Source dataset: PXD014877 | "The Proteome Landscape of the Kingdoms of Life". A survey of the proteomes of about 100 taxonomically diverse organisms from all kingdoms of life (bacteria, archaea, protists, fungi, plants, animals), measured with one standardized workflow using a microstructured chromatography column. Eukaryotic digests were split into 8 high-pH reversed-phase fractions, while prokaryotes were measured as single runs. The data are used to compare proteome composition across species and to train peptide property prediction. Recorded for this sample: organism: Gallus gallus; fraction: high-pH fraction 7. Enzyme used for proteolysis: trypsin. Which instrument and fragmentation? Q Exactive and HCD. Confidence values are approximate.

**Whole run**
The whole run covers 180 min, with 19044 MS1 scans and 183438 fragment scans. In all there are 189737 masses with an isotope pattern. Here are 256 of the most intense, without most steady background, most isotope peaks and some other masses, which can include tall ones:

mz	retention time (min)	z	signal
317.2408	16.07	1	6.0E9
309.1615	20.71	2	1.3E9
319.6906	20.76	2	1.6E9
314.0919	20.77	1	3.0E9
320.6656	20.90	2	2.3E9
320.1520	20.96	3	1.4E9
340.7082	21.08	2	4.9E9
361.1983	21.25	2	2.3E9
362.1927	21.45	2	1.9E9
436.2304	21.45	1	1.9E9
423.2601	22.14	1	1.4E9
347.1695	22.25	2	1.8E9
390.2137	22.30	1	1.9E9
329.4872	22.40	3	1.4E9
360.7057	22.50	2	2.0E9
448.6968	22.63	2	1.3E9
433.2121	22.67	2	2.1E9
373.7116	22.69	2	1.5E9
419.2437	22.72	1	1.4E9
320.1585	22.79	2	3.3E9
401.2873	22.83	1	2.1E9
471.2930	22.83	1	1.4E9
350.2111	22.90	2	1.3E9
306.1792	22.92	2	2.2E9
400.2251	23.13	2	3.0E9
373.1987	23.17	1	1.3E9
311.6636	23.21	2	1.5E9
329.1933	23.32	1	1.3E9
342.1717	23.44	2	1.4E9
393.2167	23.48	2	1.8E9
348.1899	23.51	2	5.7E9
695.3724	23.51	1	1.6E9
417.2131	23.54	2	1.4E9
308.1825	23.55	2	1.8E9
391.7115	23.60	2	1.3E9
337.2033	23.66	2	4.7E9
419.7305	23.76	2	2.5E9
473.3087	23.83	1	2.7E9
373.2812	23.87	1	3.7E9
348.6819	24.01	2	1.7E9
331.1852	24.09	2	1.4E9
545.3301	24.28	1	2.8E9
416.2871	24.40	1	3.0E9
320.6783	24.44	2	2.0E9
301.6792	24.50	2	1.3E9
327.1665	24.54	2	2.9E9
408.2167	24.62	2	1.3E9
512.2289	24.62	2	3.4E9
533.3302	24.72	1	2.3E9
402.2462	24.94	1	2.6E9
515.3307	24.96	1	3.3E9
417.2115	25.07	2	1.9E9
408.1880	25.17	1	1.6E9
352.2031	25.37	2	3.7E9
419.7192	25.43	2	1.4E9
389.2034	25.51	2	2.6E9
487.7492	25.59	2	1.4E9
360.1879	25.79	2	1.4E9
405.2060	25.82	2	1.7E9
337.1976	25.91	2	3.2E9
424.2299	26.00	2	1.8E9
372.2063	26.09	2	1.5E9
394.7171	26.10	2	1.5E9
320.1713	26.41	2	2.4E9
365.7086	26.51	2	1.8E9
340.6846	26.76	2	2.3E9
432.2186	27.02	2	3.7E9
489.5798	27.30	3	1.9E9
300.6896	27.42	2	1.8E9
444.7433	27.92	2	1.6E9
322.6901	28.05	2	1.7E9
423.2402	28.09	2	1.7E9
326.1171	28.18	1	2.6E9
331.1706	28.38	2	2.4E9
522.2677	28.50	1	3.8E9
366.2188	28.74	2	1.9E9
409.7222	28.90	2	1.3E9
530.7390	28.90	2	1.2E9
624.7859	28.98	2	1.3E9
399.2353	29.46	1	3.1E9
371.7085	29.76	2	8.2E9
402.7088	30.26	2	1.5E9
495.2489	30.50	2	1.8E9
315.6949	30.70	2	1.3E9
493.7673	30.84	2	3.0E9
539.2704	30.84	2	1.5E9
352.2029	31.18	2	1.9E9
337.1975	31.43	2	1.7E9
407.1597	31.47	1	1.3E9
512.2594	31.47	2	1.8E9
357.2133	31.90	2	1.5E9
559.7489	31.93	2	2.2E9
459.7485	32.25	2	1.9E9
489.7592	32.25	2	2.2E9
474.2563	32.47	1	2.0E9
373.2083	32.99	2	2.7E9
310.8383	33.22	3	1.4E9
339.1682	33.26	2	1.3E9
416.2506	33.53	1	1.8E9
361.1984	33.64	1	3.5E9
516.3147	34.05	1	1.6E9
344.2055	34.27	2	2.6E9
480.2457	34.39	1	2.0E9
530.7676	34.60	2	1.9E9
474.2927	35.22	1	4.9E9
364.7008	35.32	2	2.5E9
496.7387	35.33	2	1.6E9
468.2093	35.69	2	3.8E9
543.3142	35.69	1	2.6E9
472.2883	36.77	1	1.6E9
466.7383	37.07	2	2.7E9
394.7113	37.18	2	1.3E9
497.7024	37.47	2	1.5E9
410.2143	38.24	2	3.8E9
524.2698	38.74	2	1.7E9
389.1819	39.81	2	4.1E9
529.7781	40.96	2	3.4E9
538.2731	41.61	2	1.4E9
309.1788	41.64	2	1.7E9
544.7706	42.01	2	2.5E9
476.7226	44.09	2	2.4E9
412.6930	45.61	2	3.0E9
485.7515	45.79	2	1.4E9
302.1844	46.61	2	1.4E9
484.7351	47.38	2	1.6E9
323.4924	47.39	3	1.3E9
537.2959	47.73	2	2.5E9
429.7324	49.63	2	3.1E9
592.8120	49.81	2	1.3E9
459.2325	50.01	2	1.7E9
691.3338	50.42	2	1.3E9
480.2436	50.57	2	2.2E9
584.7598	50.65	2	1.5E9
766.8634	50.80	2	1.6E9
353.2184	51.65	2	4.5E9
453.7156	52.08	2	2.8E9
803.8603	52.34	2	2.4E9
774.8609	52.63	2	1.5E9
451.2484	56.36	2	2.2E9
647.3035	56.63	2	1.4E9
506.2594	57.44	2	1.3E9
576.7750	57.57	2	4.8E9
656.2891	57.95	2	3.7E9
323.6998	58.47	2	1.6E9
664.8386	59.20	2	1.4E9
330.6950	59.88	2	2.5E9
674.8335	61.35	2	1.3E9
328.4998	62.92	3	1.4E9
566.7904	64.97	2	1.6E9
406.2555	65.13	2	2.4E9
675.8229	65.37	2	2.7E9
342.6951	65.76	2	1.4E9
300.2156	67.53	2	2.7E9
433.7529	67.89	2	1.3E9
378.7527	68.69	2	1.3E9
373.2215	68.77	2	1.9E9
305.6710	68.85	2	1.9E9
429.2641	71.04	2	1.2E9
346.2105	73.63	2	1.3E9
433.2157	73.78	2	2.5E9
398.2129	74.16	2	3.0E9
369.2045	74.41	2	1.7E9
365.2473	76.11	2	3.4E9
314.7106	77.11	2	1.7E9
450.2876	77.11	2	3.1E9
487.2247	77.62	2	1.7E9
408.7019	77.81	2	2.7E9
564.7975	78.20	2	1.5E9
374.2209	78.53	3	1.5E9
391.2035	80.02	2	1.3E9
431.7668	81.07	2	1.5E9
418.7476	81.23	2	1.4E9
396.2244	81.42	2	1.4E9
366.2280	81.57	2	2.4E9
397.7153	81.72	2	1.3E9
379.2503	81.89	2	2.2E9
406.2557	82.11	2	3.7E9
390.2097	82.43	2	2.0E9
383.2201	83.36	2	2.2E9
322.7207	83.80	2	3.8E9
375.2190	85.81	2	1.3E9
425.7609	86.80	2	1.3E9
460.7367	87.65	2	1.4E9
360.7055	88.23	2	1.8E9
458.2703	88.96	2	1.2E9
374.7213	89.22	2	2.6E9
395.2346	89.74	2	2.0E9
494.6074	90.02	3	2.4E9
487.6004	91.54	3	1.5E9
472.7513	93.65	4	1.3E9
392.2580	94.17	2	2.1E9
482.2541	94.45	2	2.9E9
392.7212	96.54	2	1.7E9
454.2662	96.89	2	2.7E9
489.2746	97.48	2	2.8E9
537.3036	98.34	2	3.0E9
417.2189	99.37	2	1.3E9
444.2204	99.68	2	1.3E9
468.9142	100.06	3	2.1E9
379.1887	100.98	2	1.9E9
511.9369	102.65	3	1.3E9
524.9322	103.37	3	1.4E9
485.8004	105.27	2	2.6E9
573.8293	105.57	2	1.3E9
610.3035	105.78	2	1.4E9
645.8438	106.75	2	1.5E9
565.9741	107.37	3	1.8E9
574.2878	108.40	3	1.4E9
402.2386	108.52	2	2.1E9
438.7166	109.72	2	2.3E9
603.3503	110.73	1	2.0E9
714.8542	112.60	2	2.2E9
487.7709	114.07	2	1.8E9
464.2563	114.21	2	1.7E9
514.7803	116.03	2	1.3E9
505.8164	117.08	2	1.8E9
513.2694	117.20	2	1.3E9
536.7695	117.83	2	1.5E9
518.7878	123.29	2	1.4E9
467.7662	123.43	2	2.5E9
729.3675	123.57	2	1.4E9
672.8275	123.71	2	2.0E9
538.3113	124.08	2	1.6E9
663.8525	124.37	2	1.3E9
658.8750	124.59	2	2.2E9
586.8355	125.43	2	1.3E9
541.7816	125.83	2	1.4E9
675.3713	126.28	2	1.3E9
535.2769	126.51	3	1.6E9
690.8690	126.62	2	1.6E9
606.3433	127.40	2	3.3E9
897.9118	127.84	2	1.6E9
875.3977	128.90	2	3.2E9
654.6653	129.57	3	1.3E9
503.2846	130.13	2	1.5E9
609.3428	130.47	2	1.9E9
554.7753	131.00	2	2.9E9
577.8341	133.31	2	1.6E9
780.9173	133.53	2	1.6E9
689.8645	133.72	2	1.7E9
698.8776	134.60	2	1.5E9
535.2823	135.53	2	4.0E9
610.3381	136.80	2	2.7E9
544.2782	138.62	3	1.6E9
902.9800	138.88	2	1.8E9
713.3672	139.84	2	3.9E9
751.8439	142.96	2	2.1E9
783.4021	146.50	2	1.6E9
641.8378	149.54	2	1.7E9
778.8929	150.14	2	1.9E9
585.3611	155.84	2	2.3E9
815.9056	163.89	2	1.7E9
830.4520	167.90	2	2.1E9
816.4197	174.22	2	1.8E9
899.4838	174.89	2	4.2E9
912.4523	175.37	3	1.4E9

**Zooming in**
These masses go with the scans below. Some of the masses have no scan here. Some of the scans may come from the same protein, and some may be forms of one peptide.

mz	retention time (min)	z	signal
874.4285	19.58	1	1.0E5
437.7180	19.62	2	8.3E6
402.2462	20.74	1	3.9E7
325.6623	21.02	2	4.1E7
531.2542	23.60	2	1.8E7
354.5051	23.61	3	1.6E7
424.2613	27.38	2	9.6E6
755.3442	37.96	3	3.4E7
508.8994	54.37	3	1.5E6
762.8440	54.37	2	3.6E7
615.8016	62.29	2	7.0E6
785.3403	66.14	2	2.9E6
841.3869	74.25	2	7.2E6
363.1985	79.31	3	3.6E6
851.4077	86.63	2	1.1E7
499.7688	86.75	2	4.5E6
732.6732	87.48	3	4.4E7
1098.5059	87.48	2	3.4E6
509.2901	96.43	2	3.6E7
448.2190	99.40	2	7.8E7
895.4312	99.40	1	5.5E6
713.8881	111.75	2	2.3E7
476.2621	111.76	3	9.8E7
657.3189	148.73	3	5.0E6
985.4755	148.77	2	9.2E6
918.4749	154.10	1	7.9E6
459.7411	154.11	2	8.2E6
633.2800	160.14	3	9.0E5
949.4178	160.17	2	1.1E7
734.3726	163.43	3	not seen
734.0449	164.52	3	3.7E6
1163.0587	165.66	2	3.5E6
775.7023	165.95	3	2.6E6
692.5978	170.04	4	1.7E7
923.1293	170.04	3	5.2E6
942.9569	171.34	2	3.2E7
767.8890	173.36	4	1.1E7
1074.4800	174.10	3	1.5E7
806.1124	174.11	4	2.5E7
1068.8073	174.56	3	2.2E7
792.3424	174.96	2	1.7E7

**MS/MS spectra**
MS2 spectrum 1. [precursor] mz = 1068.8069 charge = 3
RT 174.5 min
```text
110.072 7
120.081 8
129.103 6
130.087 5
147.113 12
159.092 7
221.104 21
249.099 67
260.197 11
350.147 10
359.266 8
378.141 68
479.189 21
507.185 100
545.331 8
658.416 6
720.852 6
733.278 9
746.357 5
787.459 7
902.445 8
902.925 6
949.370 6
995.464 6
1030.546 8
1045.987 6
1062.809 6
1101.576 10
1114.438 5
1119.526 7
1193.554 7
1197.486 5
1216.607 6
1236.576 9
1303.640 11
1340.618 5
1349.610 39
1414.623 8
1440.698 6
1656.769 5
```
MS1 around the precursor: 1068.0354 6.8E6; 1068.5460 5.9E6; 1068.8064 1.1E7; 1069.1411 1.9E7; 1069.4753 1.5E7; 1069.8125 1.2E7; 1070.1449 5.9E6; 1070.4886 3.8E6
What it could be: {"Q(-nh3)HEEPESFFTWFTDHSDAGADELGEVIK": "70%"}
Explained peaks: H immonium = 110.072, F immonium = 120.081, y1-H2O = 129.103, y1-NH3 = 130.087, y1 = 147.113, W immonium = 159.092, a2 = 221.104, b2 = 249.099, y2 = 260.197, a3 = 350.147, y3 = 359.266, b3 = 378.141, a4 = 479.189, b4 = 507.185, y5 = 545.331, y6 = 658.416, y14++ = 720.852, b6 = 733.278, y7 = 787.459, b8-H2O = 949.370, y18++ = 995.464, y10 = 1030.546, y19++ = 1045.987, precursor-H2O+++ = 1062.809, y11 = 1101.576, b9 = 1114.438, y20++ = 1119.526, b10-H2O = 1197.486, y12 = 1216.607, y22++ = 1236.576, y13 = 1303.640, y24-H2O++ = 1340.618, y24++ = 1349.610, y14 = 1440.698, y16 = 1656.769

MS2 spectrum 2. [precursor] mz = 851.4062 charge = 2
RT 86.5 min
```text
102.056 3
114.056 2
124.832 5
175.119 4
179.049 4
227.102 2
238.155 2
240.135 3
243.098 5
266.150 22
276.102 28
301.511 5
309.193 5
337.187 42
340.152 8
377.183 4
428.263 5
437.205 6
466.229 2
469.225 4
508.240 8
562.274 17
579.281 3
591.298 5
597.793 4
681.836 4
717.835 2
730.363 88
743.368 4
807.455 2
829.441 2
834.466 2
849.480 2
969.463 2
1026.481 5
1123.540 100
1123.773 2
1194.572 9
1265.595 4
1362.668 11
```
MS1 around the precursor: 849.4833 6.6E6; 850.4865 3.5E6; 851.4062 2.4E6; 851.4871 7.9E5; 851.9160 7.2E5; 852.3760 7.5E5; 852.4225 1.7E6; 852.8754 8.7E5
What it could be: {"(ac)-AEPPAAPGPEGEEGPVR": "99%"}
Explained peaks: E immonium = 102.056, b1 = 114.056, y1 = 175.119, internal-EP = 227.102, internal-PAA = 240.135, b2 = 243.098, internal-PPA = 266.150, internal-PPAA = 337.187, b3 = 340.152, y4 = 428.263, b4 = 437.205, b5 = 508.240, y11++ = 562.274, b6 = 579.281, y12++ = 597.793, y14++ = 681.836, y15++ = 730.363, y7 = 743.368, y9 = 969.463, y10 = 1026.481, y11 = 1123.540, y12 = 1194.572, y14 = 1362.668

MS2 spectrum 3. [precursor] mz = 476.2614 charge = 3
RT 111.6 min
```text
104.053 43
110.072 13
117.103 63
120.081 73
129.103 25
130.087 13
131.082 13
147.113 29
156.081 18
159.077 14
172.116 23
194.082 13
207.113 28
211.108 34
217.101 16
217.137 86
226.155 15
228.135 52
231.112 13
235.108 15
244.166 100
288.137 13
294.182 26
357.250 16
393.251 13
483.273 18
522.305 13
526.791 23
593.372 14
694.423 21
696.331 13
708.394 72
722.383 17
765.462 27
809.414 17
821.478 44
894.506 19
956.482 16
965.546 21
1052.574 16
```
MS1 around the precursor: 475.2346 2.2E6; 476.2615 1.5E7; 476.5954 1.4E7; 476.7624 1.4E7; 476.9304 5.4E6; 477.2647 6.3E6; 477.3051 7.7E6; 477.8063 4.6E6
What it could be: {"VQFSAEASHLLPK": "99%"}
Explained peaks: H immonium = 110.072, F immonium = 120.081, y1-H2O = 129.103, y1-NH3 = 130.087, internal-SA-CO = 131.082, y1 = 147.113, internal-SA = 159.077, internal-FS-CO = 207.113, b2-NH3 = 211.108, y2-H2O = 226.155, b2 = 228.135, internal-FS = 235.108, y2 = 244.166, y3 = 357.250, y9++ = 483.273, y10++ = 526.791, y6 = 694.423, y7 = 765.462, y8 = 894.506, y9 = 965.546, y10 = 1052.574

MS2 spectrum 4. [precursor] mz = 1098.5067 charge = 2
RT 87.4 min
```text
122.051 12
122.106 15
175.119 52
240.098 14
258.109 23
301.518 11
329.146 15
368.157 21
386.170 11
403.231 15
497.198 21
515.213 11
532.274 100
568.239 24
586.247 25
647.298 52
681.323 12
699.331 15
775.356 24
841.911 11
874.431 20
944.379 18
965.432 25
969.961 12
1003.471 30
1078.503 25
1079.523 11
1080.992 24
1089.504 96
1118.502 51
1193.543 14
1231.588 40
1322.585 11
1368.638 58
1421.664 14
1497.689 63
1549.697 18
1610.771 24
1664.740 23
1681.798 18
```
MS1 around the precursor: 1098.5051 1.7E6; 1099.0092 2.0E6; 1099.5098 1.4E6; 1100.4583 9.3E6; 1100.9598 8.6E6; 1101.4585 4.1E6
What it could be: {"EQQEAIEHIDEVQN(deam)EIDR": "99%"}
Explained peaks: y1 = 175.119, b2-H2O = 240.098, b2 = 258.109, internal-QEA = 329.146, b3-H2O = 368.157, b3 = 386.170, y3 = 403.231, b4-H2O = 497.198, b4 = 515.213, y4 = 532.274, b5-H2O = 568.239, b5 = 586.247, y5 = 647.298, b6-H2O = 681.323, b6 = 699.331, y6 = 775.356, y7 = 874.431, b8 = 965.432, y16++ = 969.961, y8 = 1003.471, b9 = 1078.503, precursor-H2O++ = 1089.504, y9 = 1118.502, b10 = 1193.543, y10 = 1231.588, b11 = 1322.585, y11 = 1368.638, b12 = 1421.664, y12 = 1497.689, b13 = 1549.697, y13 = 1610.771, b14 = 1664.740, y14 = 1681.798

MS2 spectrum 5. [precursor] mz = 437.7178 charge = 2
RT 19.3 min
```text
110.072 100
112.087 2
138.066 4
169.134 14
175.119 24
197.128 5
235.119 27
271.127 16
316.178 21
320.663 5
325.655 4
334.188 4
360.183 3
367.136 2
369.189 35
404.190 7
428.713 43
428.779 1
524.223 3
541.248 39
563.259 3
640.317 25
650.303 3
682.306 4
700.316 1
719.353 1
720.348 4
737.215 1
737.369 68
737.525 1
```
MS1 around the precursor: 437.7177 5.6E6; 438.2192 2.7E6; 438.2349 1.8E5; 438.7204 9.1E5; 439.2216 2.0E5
What it could be: {"HPVHNDR": "99%"}
Explained peaks: H immonium = 110.072, R-NH3 immonium = 112.087, internal-PV-CO = 169.134, y1 = 175.119, internal-PV = 197.128, b2 = 235.119, y4++ = 271.127, b3-H2O = 316.178, y5++ = 320.663, b3 = 334.188, y6-H2O++ = 360.183, internal-HND = 367.136, y6++ = 369.189, y3 = 404.190, precursor-H2O++ = 428.713, y4-NH3 = 524.223, y4 = 541.248, internal-PVHND = 563.259, y5 = 640.317, b6-H2O = 682.306, b6 = 700.316, y6-H2O = 719.353, y6-NH3 = 720.348, y6 = 737.369

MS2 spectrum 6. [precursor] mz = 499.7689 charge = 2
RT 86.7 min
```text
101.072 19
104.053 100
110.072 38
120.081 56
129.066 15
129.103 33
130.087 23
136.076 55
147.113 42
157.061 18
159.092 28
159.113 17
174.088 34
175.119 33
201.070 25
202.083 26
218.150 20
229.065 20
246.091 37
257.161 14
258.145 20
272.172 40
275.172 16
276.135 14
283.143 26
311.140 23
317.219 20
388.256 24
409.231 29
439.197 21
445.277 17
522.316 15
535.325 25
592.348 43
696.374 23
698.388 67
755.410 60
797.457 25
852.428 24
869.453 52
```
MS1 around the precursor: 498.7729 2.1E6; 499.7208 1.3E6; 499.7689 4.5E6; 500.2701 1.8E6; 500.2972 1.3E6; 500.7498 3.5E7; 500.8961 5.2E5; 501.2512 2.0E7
What it could be: {"NSVYFLQK": "99%"}
Explained peaks: Q immonium = 101.072, F immonium = 120.081, y1-H2O = 129.103, y1-NH3 = 130.087, Y immonium = 136.076, y1 = 147.113, a2 = 174.088, b2 = 202.083, y2-H2O = 257.161, y2-NH3 = 258.145, y2 = 275.172, b3-H2O = 283.143, y3 = 388.256, y4 = 535.325, y5 = 698.388, y6 = 797.457, b7 = 852.428
Probably mixed in: MNYFQVAK (2+, m/z 500.75): y2 = 218.150, b2 = 246.091, y3 = 317.219, y4 = 445.277, y5 = 592.348, y6 = 755.410, y7 = 869.453

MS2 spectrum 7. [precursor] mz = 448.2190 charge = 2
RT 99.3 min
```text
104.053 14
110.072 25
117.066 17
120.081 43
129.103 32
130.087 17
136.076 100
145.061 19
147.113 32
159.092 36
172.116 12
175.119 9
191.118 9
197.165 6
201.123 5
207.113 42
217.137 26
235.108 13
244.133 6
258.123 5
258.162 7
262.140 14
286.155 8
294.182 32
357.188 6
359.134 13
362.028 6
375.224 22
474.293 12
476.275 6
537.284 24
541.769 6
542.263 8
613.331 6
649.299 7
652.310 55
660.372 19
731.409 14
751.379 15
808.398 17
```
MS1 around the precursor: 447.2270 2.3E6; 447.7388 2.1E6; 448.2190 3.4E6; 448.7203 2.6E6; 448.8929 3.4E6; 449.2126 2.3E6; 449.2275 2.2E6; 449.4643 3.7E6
What it could be: {"SGVDGWFK": "99%"}
Explained peaks: a2 = 117.066, F immonium = 120.081, y1-H2O = 129.103, y1-NH3 = 130.087, b2 = 145.061, y1 = 147.113, W immonium = 159.092, y2 = 294.182, internal-DGW = 359.134, y4 = 537.284, y5 = 652.310, y6 = 751.379, y7 = 808.398

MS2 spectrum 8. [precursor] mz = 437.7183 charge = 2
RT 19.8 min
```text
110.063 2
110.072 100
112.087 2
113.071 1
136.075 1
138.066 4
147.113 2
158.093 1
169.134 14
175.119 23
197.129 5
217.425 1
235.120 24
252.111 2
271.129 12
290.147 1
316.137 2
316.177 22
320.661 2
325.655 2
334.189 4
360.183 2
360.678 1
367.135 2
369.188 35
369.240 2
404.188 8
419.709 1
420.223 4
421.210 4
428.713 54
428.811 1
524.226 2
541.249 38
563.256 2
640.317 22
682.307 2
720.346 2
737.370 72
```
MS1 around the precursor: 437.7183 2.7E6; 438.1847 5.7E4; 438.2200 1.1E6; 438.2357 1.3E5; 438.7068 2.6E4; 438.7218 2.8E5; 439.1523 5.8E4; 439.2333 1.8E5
Same precursor as scan 5. Shared peaks include scan 5's y1, y3, y4, y4++, y5, y5++, y6 and y6++.
What it could be: {"HPVHNDR": "99%"}
Explained peaks: H immonium = 110.072, R-NH3 immonium = 112.087, y1-NH3 = 158.093, internal-PV-CO = 169.134, y1 = 175.119, internal-PV = 197.129, b2 = 235.120, internal-HN = 252.111, y4++ = 271.129, y2 = 290.147, b3-H2O = 316.177, y5++ = 320.661, b3 = 334.189, y6-H2O++ = 360.183, y6-NH3++ = 360.678, internal-HND = 367.135, y6++ = 369.188, y3 = 404.188, precursor-H2O++ = 428.713, y4-NH3 = 524.226, y4 = 541.249, internal-PVHND = 563.256, y5 = 640.317, b6-H2O = 682.307, y6-NH3 = 720.346, y6 = 737.370

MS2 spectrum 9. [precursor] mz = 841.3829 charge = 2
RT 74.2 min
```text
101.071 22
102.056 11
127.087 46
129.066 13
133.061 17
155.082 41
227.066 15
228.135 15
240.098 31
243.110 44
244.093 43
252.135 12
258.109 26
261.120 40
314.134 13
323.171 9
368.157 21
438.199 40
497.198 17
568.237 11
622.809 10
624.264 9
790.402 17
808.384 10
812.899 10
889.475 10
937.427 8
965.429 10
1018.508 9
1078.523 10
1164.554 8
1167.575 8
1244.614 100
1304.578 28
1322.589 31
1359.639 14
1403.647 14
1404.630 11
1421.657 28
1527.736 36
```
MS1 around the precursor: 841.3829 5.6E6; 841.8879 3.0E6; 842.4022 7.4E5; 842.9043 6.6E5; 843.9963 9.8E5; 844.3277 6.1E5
Relative to scan 4, this peptide measures about 514.25 Da lighter. Shared peaks include that scan's b2, b8, b9, b11 and b12. Moved by the same mass: scan 4's y14 to 1167.575 (y10 here).
What it could be: {"EQQEAIEHIDEVQN": "99%"}
Explained peaks: Q immonium = 101.071, a1 = 102.056, y1 = 133.061, internal-VQ = 228.135, b2-H2O = 240.098, y2-H2O = 243.110, y2-NH3 = 244.093, b2 = 258.109, y2 = 261.120, b3-H2O = 368.157, b4-H2O = 497.198, b5-H2O = 568.237, b8 = 965.429, b9 = 1078.523, y10 = 1167.575, b11-H2O = 1304.578, b11 = 1322.589, b12-H2O = 1403.647, b12-NH3 = 1404.630, b12 = 1421.657

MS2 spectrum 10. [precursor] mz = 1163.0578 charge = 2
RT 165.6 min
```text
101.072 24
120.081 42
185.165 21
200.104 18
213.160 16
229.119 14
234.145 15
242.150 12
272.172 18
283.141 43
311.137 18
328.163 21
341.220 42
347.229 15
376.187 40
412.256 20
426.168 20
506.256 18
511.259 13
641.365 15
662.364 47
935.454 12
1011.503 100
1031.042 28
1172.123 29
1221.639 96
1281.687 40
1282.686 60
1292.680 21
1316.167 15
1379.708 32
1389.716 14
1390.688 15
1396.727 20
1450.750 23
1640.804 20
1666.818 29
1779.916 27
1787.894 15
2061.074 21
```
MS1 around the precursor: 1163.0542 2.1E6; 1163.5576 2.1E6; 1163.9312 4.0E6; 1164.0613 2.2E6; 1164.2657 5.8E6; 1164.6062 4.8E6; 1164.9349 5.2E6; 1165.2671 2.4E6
What it could be: {"IDFYFDENPYFENK(cam)VLSK": "30%"}
Explained peaks: F immonium = 120.081, b2 = 229.119, y2 = 234.145, y3 = 347.229, b3 = 376.187, y10 = 1281.687, y10 13C = 1282.686

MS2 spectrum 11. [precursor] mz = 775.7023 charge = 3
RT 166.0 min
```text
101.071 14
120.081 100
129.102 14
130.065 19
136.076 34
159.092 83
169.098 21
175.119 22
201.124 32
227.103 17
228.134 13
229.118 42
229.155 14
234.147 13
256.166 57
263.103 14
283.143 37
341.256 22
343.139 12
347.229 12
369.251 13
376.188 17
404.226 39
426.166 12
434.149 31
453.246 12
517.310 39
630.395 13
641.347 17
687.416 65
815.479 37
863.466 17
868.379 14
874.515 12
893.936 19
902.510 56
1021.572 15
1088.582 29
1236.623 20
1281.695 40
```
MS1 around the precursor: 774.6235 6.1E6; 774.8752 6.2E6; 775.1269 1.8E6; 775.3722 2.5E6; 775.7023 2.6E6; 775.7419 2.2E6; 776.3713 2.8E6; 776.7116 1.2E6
What it could be: {"IDFYFDENPYFENK(cam)VLSK": "35%"}
Explained peaks: F immonium = 120.081, y1-H2O = 129.102, Y immonium = 136.076, a2 = 201.124, b2 = 229.118, y2 = 234.147, y3 = 347.229, b3 = 376.188, internal-DFY = 426.166, y10++ = 641.347, y7 = 874.515, y14++ = 893.936, y8 = 1021.572, y10 = 1281.695

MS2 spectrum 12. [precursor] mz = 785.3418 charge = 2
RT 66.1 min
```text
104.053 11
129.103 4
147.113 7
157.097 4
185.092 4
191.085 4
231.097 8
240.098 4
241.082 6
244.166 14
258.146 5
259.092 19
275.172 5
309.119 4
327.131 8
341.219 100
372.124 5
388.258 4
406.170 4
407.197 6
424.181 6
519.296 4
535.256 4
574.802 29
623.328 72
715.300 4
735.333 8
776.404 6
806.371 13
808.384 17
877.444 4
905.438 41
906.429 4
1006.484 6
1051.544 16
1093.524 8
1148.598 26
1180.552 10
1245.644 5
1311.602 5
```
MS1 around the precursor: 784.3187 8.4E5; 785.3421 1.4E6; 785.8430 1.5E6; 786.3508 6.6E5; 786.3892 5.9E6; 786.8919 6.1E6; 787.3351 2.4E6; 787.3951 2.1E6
What it could be: {"EEMSSTEEQMIQK": "99%"}
Explained peaks: M immonium = 104.053, y1-H2O = 129.103, y1 = 147.113, a2 = 231.097, b2-H2O = 241.082, y2-NH3 = 258.146, b2 = 259.092, y2 = 275.172, b3-H2O = 372.124, y3 = 388.258, y4 = 519.296, y6 = 776.404, y7 = 905.438, y8 = 1006.484, y9 = 1093.524, y10 = 1180.552, y11 = 1311.602

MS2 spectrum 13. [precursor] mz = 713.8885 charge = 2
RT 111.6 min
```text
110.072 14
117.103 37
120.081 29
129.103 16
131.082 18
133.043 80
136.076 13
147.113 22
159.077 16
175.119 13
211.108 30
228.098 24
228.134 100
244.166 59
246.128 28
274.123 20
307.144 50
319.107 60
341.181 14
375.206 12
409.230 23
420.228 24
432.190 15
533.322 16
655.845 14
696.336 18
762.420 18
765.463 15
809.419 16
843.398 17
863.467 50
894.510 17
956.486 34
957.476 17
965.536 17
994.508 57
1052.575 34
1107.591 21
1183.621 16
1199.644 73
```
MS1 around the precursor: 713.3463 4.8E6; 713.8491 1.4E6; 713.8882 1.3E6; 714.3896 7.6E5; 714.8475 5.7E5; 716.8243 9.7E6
Same neutral mass as scan 3, at another charge and at about the same time. Shared peaks include that scan's b2, y1, y2, y7, y8, y9 and y10.
What it could be: {"VQFSAEASHLLPK": "99%"}
Explained peaks: H immonium = 110.072, F immonium = 120.081, y1-H2O = 129.103, y1 = 147.113, b2-NH3 = 211.108, b2 = 228.134, y2 = 244.166, b3 = 375.206, y12-NH3++ = 655.845, y7 = 765.463, y8 = 894.510, y9 = 965.536, y10 = 1052.575, b11 = 1183.621, y11 = 1199.644
Probably mixed in: SAC(cam)LMTTQLIC(cam)K (2+, m/z 713.35): b2 = 159.077, y2 = 307.144, b3 = 319.107, y3 = 420.228, b4 = 432.190, y6 = 762.420, y7 = 863.467, y8 = 994.508, y9 = 1107.591

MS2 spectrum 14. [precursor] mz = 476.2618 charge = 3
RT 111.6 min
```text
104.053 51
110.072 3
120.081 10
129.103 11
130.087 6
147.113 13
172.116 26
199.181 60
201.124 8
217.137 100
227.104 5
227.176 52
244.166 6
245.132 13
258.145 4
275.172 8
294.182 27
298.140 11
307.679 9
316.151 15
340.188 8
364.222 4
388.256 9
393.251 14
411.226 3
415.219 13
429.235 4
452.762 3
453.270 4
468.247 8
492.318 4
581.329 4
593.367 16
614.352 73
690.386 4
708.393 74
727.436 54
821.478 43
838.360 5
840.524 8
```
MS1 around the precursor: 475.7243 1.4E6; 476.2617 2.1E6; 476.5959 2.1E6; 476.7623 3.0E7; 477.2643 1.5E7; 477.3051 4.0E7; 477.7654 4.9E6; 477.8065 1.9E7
What it could be: {"SLVVSTMLDSVFK as its M+1 isotope": "85%"}
Explained peaks: M immonium = 104.053, F immonium = 120.081, y1-H2O = 129.103, y1-NH3 = 130.087, y1 = 147.113, b2 = 201.124, y2 = 294.182, internal-LDS-H2O = 298.140, internal-LDS = 316.151, y3 = 393.251, internal-LDSV = 415.219, y6-H2O = 690.386, y6 = 708.393

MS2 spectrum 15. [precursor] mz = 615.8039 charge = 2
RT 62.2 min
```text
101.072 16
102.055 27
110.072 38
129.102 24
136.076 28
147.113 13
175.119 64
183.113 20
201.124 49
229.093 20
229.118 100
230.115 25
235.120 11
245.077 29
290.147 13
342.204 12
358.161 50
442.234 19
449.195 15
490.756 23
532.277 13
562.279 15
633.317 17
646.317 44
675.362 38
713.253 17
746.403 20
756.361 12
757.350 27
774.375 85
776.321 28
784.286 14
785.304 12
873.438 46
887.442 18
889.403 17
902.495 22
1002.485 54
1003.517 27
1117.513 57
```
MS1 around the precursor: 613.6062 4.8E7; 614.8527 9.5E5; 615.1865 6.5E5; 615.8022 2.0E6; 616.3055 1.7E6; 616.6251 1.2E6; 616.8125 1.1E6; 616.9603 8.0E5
What it could be: {"IDEVQNEIDR": "99%"}
Explained peaks: Q immonium = 101.072, E immonium = 102.055, y1 = 175.119, a2 = 201.124, b2 = 229.118, internal-DE = 245.077, y2 = 290.147, b3 = 358.161, y4 = 532.277, y5 = 646.317, y6-H2O = 756.361, y6-NH3 = 757.350, y6 = 774.375, y7 = 873.438, y8 = 1002.485, y9 = 1117.513

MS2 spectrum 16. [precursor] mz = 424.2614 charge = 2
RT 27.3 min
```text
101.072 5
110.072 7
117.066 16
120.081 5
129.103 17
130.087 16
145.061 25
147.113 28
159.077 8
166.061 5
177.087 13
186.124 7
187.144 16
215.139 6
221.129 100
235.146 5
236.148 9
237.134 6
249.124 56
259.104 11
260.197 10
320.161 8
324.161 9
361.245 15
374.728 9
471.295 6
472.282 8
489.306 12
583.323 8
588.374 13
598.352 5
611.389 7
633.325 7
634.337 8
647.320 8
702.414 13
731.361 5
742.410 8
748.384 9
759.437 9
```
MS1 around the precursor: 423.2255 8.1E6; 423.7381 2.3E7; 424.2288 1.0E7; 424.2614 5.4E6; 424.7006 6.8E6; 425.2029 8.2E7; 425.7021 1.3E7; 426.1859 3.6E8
What it could be: {"VHHLTLK": "80%"}
Explained peaks: H immonium = 110.072, y1-H2O = 129.103, y1-NH3 = 130.087, y1 = 147.113, b2 = 237.134, y2 = 260.197, y3 = 361.245, y6++ = 374.728, y5 = 611.389

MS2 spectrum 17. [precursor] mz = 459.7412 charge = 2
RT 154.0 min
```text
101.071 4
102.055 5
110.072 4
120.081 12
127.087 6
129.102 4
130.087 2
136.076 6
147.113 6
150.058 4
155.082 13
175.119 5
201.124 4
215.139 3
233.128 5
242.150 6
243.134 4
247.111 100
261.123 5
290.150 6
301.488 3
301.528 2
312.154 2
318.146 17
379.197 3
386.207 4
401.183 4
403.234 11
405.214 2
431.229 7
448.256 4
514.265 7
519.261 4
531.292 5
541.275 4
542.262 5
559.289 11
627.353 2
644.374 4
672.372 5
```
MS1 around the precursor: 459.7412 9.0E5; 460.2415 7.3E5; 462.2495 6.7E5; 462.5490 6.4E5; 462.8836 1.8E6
What it could be: {"GPYIQIPM": "99%"}
Explained peaks: Q immonium = 101.071, a2 = 127.087, Y immonium = 136.076, y1 = 150.058, b2 = 155.082, internal-PY-CO = 233.128, internal-IQ = 242.150, y2 = 247.111, internal-PY = 261.123, a3 = 290.150, b3 = 318.146, a4 = 403.234, internal-YIQ = 405.214, b4 = 431.229, a5 = 531.292, b5-H2O = 541.275, b5-NH3 = 542.262, b5 = 559.289, a6 = 644.374, b6 = 672.372

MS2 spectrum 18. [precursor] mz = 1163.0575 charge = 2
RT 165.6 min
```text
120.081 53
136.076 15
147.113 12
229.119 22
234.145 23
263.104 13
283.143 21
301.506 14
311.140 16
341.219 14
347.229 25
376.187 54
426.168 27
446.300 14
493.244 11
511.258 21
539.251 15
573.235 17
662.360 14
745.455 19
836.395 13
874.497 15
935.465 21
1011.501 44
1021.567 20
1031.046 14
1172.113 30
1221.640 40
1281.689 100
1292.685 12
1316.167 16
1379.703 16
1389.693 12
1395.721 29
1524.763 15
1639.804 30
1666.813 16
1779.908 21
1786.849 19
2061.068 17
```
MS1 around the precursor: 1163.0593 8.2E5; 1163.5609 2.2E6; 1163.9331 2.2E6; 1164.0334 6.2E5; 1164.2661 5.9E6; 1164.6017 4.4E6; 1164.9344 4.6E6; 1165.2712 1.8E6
What it could be: {"IDFYFDENPYFENK(cam)VLSK": "75%"}
Explained peaks: F immonium = 120.081, Y immonium = 136.076, y1 = 147.113, b2 = 229.119, y2 = 234.145, internal-DF = 263.104, internal-FY-CO = 283.143, internal-FY = 311.140, y3 = 347.229, b3 = 376.187, internal-DFY = 426.168, y4 = 446.300, a4 = 511.258, b4 = 539.251, internal-DFYF = 573.235, y6 = 745.455, internal-PYFENK(cam) = 836.395, y7 = 874.497, y8 = 1021.567, y10 = 1281.689, y11 = 1395.721, y12 = 1524.763, y13 = 1639.804, y14 = 1786.849

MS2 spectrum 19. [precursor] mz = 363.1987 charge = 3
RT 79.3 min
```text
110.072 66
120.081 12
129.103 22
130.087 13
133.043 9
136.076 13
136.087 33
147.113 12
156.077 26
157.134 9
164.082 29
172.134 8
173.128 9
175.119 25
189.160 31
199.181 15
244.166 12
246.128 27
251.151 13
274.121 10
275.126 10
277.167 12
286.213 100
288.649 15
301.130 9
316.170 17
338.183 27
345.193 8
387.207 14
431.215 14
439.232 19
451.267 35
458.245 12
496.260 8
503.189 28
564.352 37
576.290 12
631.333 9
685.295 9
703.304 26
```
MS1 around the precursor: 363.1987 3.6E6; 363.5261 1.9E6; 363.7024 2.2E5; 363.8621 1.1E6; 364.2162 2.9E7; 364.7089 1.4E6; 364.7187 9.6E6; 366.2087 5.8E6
What it could be: {"LLGDLHYTR": "75%"}
Explained peaks: H immonium = 110.072, Y immonium = 136.076, y1 = 175.119, a2 = 199.181, y4++ = 288.649, y5++ = 345.193, y7++ = 431.215, y3 = 439.232, y4 = 576.290

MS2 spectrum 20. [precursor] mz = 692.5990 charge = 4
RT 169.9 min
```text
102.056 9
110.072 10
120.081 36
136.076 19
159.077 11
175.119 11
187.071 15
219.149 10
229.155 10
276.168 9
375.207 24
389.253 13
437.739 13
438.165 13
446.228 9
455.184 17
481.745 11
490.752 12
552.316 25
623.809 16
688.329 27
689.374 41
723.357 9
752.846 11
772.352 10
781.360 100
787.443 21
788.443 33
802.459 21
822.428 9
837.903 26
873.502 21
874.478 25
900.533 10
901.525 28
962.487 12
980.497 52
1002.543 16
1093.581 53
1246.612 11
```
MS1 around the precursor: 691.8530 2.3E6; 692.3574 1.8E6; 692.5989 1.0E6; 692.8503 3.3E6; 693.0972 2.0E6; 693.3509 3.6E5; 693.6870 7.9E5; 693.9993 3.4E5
What it could be: {"FVNHPQVSALLGEEDEEALHYLTR": "99%"}
Explained peaks: E immonium = 102.056, H immonium = 110.072, F immonium = 120.081, Y immonium = 136.076, internal-SA = 159.077, y1 = 175.119, internal-GE = 187.071, a2 = 219.149, y2 = 276.168, y3 = 389.253, b8-H2O++ = 446.228, b9-H2O++ = 481.745, b9++ = 490.752, y4 = 552.316, y10++ = 623.809, y11++ = 688.329, y5 = 689.374, b6 = 723.357, y12++ = 752.846, y13-H2O++ = 772.352, y13++ = 781.360, y6 = 802.459, b7 = 822.428, y14++ = 837.903, y7 = 873.502, b9-H2O = 962.487, b9 = 980.497, y8 = 1002.543, b10 = 1093.581, y10 = 1246.612

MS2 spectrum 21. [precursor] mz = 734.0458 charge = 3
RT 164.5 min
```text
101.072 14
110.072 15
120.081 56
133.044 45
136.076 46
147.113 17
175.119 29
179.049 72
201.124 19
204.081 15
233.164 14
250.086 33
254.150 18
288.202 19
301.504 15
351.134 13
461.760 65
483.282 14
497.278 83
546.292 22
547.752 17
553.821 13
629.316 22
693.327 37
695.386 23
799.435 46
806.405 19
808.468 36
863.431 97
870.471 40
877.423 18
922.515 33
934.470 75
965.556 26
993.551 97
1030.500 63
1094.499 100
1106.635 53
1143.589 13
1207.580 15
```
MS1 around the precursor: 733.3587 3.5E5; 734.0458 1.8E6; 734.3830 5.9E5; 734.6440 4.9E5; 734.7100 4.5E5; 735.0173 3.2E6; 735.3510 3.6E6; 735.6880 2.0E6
What it could be: {"LQRPEALNALC(cam)AGLM(ox)EELR": "99%"}
Explained peaks: Q immonium = 101.072, C(cam) immonium = 133.044, y1 = 175.119, y2 = 288.202, b8++ = 461.760, b9++ = 497.278, y4 = 546.292, y9++ = 547.752, b10++ = 553.821, y5 = 693.327, b6 = 695.386, y7-CH4SO = 799.435, y6 = 806.405, b7 = 808.468, y7 = 863.431, y8-CH4SO = 870.471, b8 = 922.515, y8 = 934.470, a9 = 965.556, b9 = 993.551, y9-CH4SO = 1030.500, y9 = 1094.499, b10 = 1106.635, y10-CH4SO = 1143.589, y10 = 1207.580

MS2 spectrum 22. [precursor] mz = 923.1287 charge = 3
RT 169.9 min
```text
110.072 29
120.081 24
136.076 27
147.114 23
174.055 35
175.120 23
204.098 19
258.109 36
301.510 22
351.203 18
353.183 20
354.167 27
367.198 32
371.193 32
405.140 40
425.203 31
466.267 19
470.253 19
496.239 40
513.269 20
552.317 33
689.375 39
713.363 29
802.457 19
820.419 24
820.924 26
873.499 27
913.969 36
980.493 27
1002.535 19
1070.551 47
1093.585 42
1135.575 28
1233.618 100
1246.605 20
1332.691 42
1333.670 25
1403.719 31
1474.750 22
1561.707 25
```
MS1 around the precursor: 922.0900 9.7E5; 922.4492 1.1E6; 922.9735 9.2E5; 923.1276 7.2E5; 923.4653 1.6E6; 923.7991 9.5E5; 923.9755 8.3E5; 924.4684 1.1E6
The same neutral mass as scan 20, at another charge and at about the same time. Shared peaks include scan 20's b10, y1, y4, y5, y6, y7, y8 and y10.
What it could be: {"FVNHPQVSALLGEEDEEALHYLTR": "90%"}
Explained peaks: H immonium = 110.072, F immonium = 120.081, Y immonium = 136.076, y1 = 175.120, b6-H2O++ = 353.183, y4 = 552.317, y5 = 689.375, y6 = 802.457, y7 = 873.499, b9 = 980.493, y8 = 1002.535, b10 = 1093.585, y20++ = 1135.575, y10 = 1246.605, y13 = 1561.707

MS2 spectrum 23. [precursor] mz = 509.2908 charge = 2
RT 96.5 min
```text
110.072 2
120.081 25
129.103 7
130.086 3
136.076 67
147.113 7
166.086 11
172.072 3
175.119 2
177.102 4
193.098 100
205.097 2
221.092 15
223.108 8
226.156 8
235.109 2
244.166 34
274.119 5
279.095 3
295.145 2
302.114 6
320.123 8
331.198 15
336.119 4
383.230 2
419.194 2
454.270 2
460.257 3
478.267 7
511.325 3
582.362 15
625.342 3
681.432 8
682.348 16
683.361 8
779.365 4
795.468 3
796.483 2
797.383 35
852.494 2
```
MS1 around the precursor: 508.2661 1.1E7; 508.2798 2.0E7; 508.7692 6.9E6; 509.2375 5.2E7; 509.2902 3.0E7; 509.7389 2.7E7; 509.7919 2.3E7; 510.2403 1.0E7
What it could be: {"KPTIAAVNGF": "99%"}
Explained peaks: F immonium = 120.081, y1 = 166.086, y2-H2O = 205.097, y2 = 223.108, b2 = 226.156, y3-NH3 = 320.123, internal-PTIA = 383.230, y4-NH3 = 419.194, internal-PTIAA = 454.270, b5 = 511.325, b6 = 582.362, b7 = 681.432, b8 = 795.468, b9 = 852.494

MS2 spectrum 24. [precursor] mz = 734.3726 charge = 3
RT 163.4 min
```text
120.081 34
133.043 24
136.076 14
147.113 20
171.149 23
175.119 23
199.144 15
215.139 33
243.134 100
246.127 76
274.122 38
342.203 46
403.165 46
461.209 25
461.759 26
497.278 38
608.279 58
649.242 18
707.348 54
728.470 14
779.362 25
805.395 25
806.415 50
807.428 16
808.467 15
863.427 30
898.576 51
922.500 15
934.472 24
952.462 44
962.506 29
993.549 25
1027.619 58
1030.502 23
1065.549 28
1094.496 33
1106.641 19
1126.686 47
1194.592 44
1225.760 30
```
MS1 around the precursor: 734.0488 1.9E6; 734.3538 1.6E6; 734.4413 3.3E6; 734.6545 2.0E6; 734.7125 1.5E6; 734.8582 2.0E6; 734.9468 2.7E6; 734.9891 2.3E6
What it could be: {"LQRPEALNALC(cam)AGLM(ox)EELR as its M+1 isotope": "90%"}
Explained peaks: C(cam) immonium = 133.043, y1 = 175.119, b8++ = 461.759, b9++ = 497.278, y6 = 806.415, b7 = 808.467, y7 = 863.427, b8 = 922.500, y8 = 934.472, b9 = 993.549, y9-CH4SO = 1030.502, y9 = 1094.496, b10 = 1106.641

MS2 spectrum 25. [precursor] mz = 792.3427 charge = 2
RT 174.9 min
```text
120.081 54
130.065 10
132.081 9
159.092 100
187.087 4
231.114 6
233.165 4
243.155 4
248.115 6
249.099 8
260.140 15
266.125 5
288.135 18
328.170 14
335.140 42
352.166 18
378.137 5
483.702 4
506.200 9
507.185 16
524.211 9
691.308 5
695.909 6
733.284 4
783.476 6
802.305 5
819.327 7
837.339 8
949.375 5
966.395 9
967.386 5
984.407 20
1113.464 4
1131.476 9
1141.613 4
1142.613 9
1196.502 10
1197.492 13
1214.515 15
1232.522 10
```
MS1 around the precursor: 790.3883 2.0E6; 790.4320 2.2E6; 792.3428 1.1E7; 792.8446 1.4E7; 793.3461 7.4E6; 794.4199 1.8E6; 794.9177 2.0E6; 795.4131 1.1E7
What it could be: {"QHEEPESFFTWF": "99%"}
Explained peaks: F immonium = 120.081, W immonium = 159.092, b2-H2O = 248.115, b2-NH3 = 249.099, internal-TW-CO = 260.140, b2 = 266.125, internal-TW = 288.135, y2 = 352.166, b8-H2O++ = 483.702, b4-H2O = 506.200, b4-NH3 = 507.185, b4 = 524.211, b6-NH3 = 733.284, b7-H2O = 819.327, b7 = 837.339, b8-H2O = 966.395, b8-NH3 = 967.386, b8 = 984.407, b9-H2O = 1113.464, b9 = 1131.476, b10-H2O = 1214.515, b10 = 1232.522

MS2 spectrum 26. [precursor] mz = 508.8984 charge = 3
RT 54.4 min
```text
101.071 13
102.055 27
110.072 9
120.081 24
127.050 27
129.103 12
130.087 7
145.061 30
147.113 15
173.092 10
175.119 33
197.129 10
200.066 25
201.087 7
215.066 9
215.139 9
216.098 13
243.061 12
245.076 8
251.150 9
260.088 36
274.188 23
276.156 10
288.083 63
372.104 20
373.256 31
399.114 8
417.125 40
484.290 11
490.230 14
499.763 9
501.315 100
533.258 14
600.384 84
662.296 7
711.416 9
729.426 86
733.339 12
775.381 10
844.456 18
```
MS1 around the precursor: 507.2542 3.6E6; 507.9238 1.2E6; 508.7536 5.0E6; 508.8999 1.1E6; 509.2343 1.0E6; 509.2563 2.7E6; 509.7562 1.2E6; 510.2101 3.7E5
What it could be: {"ATSQQFEAEAADEK": "90%"}
Explained peaks: Q immonium = 101.071, E immonium = 102.055, F immonium = 120.081, y1-H2O = 129.103, y1-NH3 = 130.087, y1 = 147.113, b2 = 173.092, y2 = 276.156, y5 = 533.258, y6 = 662.296, y7 = 733.339

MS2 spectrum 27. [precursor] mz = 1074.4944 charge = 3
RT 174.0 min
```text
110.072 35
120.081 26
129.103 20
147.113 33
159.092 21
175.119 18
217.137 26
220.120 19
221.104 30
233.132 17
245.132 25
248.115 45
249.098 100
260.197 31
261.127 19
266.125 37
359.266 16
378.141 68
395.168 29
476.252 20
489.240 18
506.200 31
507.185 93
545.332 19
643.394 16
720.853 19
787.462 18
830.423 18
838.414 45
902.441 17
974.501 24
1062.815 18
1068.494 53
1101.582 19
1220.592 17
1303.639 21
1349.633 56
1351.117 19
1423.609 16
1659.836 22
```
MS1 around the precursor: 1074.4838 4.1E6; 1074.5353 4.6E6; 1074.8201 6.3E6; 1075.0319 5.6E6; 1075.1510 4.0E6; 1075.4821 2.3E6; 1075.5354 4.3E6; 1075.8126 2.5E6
What it could be: {"QHEEPESFFTWFTDHSDAGADELGEVIK": "90%"}
Explained peaks: H immonium = 110.072, F immonium = 120.081, y1-H2O = 129.103, y1 = 147.113, W immonium = 159.092, b2-H2O = 248.115, b2-NH3 = 249.098, y2 = 260.197, b2 = 266.125, y3 = 359.266, b3-NH3 = 378.141, b3 = 395.168, b4-H2O = 506.200, b4-NH3 = 507.185, y5 = 545.332, y14++ = 720.853, y7 = 787.462, y11 = 1101.582, y13 = 1303.639, y24++ = 1349.633

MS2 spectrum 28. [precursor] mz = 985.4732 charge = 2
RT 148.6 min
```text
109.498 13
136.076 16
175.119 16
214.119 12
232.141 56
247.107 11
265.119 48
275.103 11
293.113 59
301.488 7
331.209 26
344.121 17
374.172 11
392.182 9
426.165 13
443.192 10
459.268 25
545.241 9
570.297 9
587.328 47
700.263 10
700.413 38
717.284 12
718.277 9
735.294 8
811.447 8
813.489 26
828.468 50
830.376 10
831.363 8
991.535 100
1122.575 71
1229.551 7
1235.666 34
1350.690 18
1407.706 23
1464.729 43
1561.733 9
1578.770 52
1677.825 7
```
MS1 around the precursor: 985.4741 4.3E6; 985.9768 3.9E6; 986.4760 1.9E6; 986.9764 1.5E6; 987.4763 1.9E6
What it could be: {"EYVNGGDLMYQIQQVGR": "99%"}
Explained peaks: Y immonium = 136.076, y1 = 175.119, internal-VN = 214.119, y2 = 232.141, a2 = 265.119, b2-H2O = 275.103, b2 = 293.113, y3 = 331.209, internal-NGGD = 344.121, b3-H2O = 374.172, b3 = 392.182, y4 = 459.268, b5-H2O = 545.241, y5-NH3 = 570.297, y5 = 587.328, y6 = 700.413, b7-H2O = 717.284, b7 = 735.294, y7-NH3 = 811.447, y7 = 828.468, b8-H2O = 830.376, y8 = 991.535, y9 = 1122.575, y10 = 1235.666, y11 = 1350.690, y12 = 1407.706, y13 = 1464.729, y14-NH3 = 1561.733, y14 = 1578.770

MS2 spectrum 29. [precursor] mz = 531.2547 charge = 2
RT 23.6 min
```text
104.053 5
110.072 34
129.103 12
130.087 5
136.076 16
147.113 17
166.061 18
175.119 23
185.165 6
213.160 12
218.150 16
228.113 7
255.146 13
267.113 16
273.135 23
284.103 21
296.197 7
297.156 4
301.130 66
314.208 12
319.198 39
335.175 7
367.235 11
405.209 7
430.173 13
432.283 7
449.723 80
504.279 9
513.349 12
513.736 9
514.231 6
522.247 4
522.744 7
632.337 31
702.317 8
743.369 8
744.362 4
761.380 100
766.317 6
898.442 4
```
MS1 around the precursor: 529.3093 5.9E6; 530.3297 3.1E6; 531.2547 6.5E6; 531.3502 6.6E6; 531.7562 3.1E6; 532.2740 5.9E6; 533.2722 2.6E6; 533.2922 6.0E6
What it could be: {"YHEQVTER": "99%"}
Explained peaks: H immonium = 110.072, Y immonium = 136.076, y1 = 175.119, a2 = 273.135, b2 = 301.130, y3 = 405.209, b3 = 430.173, y7++ = 449.723, y4 = 504.279, precursor-H2O++ = 522.247, precursor-NH3++ = 522.744, y5 = 632.337, y6-H2O = 743.369, y6 = 761.380, y7 = 898.442

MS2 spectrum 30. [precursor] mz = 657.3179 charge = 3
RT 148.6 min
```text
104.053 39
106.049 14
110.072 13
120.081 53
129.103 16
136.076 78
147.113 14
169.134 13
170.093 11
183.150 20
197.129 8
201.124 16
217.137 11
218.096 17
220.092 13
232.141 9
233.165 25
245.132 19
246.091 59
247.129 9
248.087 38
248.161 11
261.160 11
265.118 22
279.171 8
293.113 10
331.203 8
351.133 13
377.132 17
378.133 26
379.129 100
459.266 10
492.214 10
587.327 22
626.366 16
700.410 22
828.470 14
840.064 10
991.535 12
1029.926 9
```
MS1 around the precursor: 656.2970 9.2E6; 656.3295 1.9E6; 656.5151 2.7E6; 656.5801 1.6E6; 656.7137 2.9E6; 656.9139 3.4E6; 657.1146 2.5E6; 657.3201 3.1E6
The same neutral mass as scan 28, in a different charge state and at about the same time. The peaks in common include scan 28's b2, y2, y4, y5, y6, y7 and y8.
What it could be: {"EYVNGGDLMYQIQQVGR": "99%"}
Explained peaks: M immonium = 104.053, Y immonium = 136.076, y2 = 232.141, a2 = 265.118, b2 = 293.113, y4 = 459.266, y5 = 587.327, y6 = 700.410, y7 = 828.470, y8 = 991.535

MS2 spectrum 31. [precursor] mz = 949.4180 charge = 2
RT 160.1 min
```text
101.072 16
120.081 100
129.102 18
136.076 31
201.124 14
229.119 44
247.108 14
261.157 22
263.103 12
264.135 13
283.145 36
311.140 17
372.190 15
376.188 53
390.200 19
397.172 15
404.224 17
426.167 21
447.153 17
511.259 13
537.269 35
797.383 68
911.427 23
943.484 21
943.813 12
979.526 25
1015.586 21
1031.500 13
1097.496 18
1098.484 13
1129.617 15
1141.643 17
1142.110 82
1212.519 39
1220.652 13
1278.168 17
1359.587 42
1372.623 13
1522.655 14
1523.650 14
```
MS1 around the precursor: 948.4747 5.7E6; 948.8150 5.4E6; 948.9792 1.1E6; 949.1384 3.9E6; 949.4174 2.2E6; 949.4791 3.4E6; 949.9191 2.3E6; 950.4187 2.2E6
What it could be: {"IDFYFDE(cam)NPYFENK": "90%"}
Explained peaks: F immonium = 120.081, y1-H2O = 129.102, Y immonium = 136.076, a2 = 201.124, b2 = 229.119, y2 = 261.157, internal-DF = 263.103, internal-FY-CO = 283.145, internal-FY = 311.140, y3-H2O = 372.190, b3 = 376.188, y3 = 390.200, internal-DFY = 426.167, y4 = 537.269, y6 = 797.383, y7 = 911.427, y8 = 1097.496, y9 = 1212.519, y10 = 1359.587, y11 = 1522.655, y11 13C = 1523.650

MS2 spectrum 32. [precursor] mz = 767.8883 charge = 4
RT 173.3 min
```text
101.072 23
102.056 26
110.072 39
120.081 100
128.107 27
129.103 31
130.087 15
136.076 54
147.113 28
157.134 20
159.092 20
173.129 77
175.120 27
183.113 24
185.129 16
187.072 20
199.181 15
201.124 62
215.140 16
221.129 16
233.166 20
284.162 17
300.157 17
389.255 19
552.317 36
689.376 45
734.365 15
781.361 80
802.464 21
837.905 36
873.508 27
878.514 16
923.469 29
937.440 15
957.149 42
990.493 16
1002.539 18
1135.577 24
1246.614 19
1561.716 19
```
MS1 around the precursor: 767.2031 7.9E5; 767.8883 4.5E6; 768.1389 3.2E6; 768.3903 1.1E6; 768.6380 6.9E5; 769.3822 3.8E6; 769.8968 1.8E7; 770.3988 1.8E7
Against scan 20, this peptide measures about 301.16 Da heavier. Recurring here: that scan's y4, y5, y6, y7, y8, y10, y13++ and y14++.
What it could be: {"VTTFVNHPQVSALLGEEDEEALHYLTR": "99%"}
Explained peaks: Q immonium = 101.072, E immonium = 102.056, H immonium = 110.072, F immonium = 120.081, Y immonium = 136.076, internal-AL-CO = 157.134, a2 = 173.129, y1 = 175.120, b2-H2O = 183.113, internal-AL = 185.129, internal-GE = 187.072, b2 = 201.124, internal-LT = 215.140, b3-H2O = 284.162, internal-LGE = 300.157, y3 = 389.255, y4 = 552.317, y5 = 689.376, y13++ = 781.361, y6 = 802.464, y14++ = 837.905, y7 = 873.508, y26+++ = 990.493, y8 = 1002.539, y20++ = 1135.577, y10 = 1246.614, y13 = 1561.716

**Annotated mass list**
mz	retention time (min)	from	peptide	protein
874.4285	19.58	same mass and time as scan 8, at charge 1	HPVHNDR	GPR107
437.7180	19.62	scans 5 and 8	HPVHNDR	GPR107
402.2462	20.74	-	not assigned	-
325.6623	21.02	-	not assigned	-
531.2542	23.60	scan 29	YHEQVTER	PTGR1
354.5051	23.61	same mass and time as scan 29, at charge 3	YHEQVTER	PTGR1
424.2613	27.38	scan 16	VHHLTLK (uncertain)	GPR107, if the peptide is right
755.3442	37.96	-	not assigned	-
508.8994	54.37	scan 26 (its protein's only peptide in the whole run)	ATSQQFEAEAADEK	Ttc33 (rests on one peptide)
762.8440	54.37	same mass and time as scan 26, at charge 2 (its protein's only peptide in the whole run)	ATSQQFEAEAADEK	Ttc33 (rests on one peptide)
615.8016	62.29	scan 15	IDEVQNEIDR	SET (or a close relative)
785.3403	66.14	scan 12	EEMSSTEEQMIQK	IFT81
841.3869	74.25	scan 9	EQQEAIEHIDEVQN	SET (or a close relative)
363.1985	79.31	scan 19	LLGDLHYTR (uncertain)	CHTF8, if the peptide is right
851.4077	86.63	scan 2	(ac)-AEPPAAPGPEGEEGPVR	PRKCB
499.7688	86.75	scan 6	NSVYFLQK	IFT81
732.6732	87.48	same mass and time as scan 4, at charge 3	EQQEAIEHIDEVQN(deam)EIDR	SET (or a close relative)
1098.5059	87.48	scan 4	EQQEAIEHIDEVQN(deam)EIDR	SET (or a close relative)
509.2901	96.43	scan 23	KPTIAAVNGF	ECHS1
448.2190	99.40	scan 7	SGVDGWFK	PRKCB
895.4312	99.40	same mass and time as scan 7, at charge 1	SGVDGWFK	PRKCB
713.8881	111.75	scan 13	VQFSAEASHLLPK	GPR107
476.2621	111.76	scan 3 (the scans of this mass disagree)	VQFSAEASHLLPK	GPR107
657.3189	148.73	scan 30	EYVNGGDLMYQIQQVGR	PRKCB
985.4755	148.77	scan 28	EYVNGGDLMYQIQQVGR	PRKCB
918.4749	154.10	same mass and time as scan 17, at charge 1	GPYIQIPM	PTGR1
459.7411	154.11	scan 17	GPYIQIPM	PTGR1
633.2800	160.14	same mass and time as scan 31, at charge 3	IDFYFDE(cam)NPYFENK	SET (or a close relative)
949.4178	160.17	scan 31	IDFYFDE(cam)NPYFENK	SET (or a close relative)
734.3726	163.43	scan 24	LQRPEALNALC(cam)AGLM(ox)EELR as its M+1 isotope	ECHS1
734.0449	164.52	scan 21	LQRPEALNALC(cam)AGLM(ox)EELR	ECHS1
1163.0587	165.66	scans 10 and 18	IDFYFDENPYFENK(cam)VLSK (uncertain)	SET, if the peptide is right
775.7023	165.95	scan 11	IDFYFDENPYFENK(cam)VLSK (only a guess)	SET, if the peptide is right
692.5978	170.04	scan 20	FVNHPQVSALLGEEDEEALHYLTR	SET
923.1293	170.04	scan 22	FVNHPQVSALLGEEDEEALHYLTR	SET
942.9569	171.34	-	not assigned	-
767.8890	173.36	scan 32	VTTFVNHPQVSALLGEEDEEALHYLTR	SET
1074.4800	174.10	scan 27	QHEEPESFFTWFTDHSDAGADELGEVIK	SET
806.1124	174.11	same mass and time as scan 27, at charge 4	QHEEPESFFTWFTDHSDAGADELGEVIK	SET
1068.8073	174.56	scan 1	Q(-nh3)HEEPESFFTWFTDHSDAGADELGEVIK (uncertain)	SET, if the peptide is right
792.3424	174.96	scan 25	QHEEPESFFTWF	SET (or a close relative)

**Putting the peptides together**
- Scans 2, 7, 28 and 30: 3 peptides of Protein kinase C (PRKCB, A0A1D5PUY5). These scans cover residues 2-18, 268-275 and 420-436 of its 672 residues.
- Scans 3, 5, 8 and 13: 2 peptides of G protein-coupled receptor 107 (GPR107, A0A8V1AJ53). These scans cover residues 127-139 and 198-204 of its 588 residues. Scan 16 may belong here too.
- Scans 4, 9, 15, 20, 22, 25, 27, 31 and 32: 8 peptides of Protein SET (SET, Q01105, Homo sapiens). These scans cover residues 40-57, 96-122, 137-150 and 195-222 of its 290 residues. 5 of the peptides could also come from a close relative. Scans 1, 10, 11 and 18 may belong here too.
- Scans 6 and 12: 2 peptides of Intraflagellar transport protein 81 homolog (IFT81, A0A8V0ZWG8). These scans cover residues 290-297 and 367-379 of its 676 residues.
- Scans 17 and 29: 2 peptides of Prostaglandin reductase 1 (PTGR1, A0A8V0XV85). These scans cover residues 302-309 and 346-353 of its 377 residues.
- Scans 21, 23 and 24: 2 peptides of Enoyl-CoA hydratase, mitochondrial (ECHS1, A0A8V0ZRA3). These scans cover residues 63-81 and 116-125 of its 348 residues.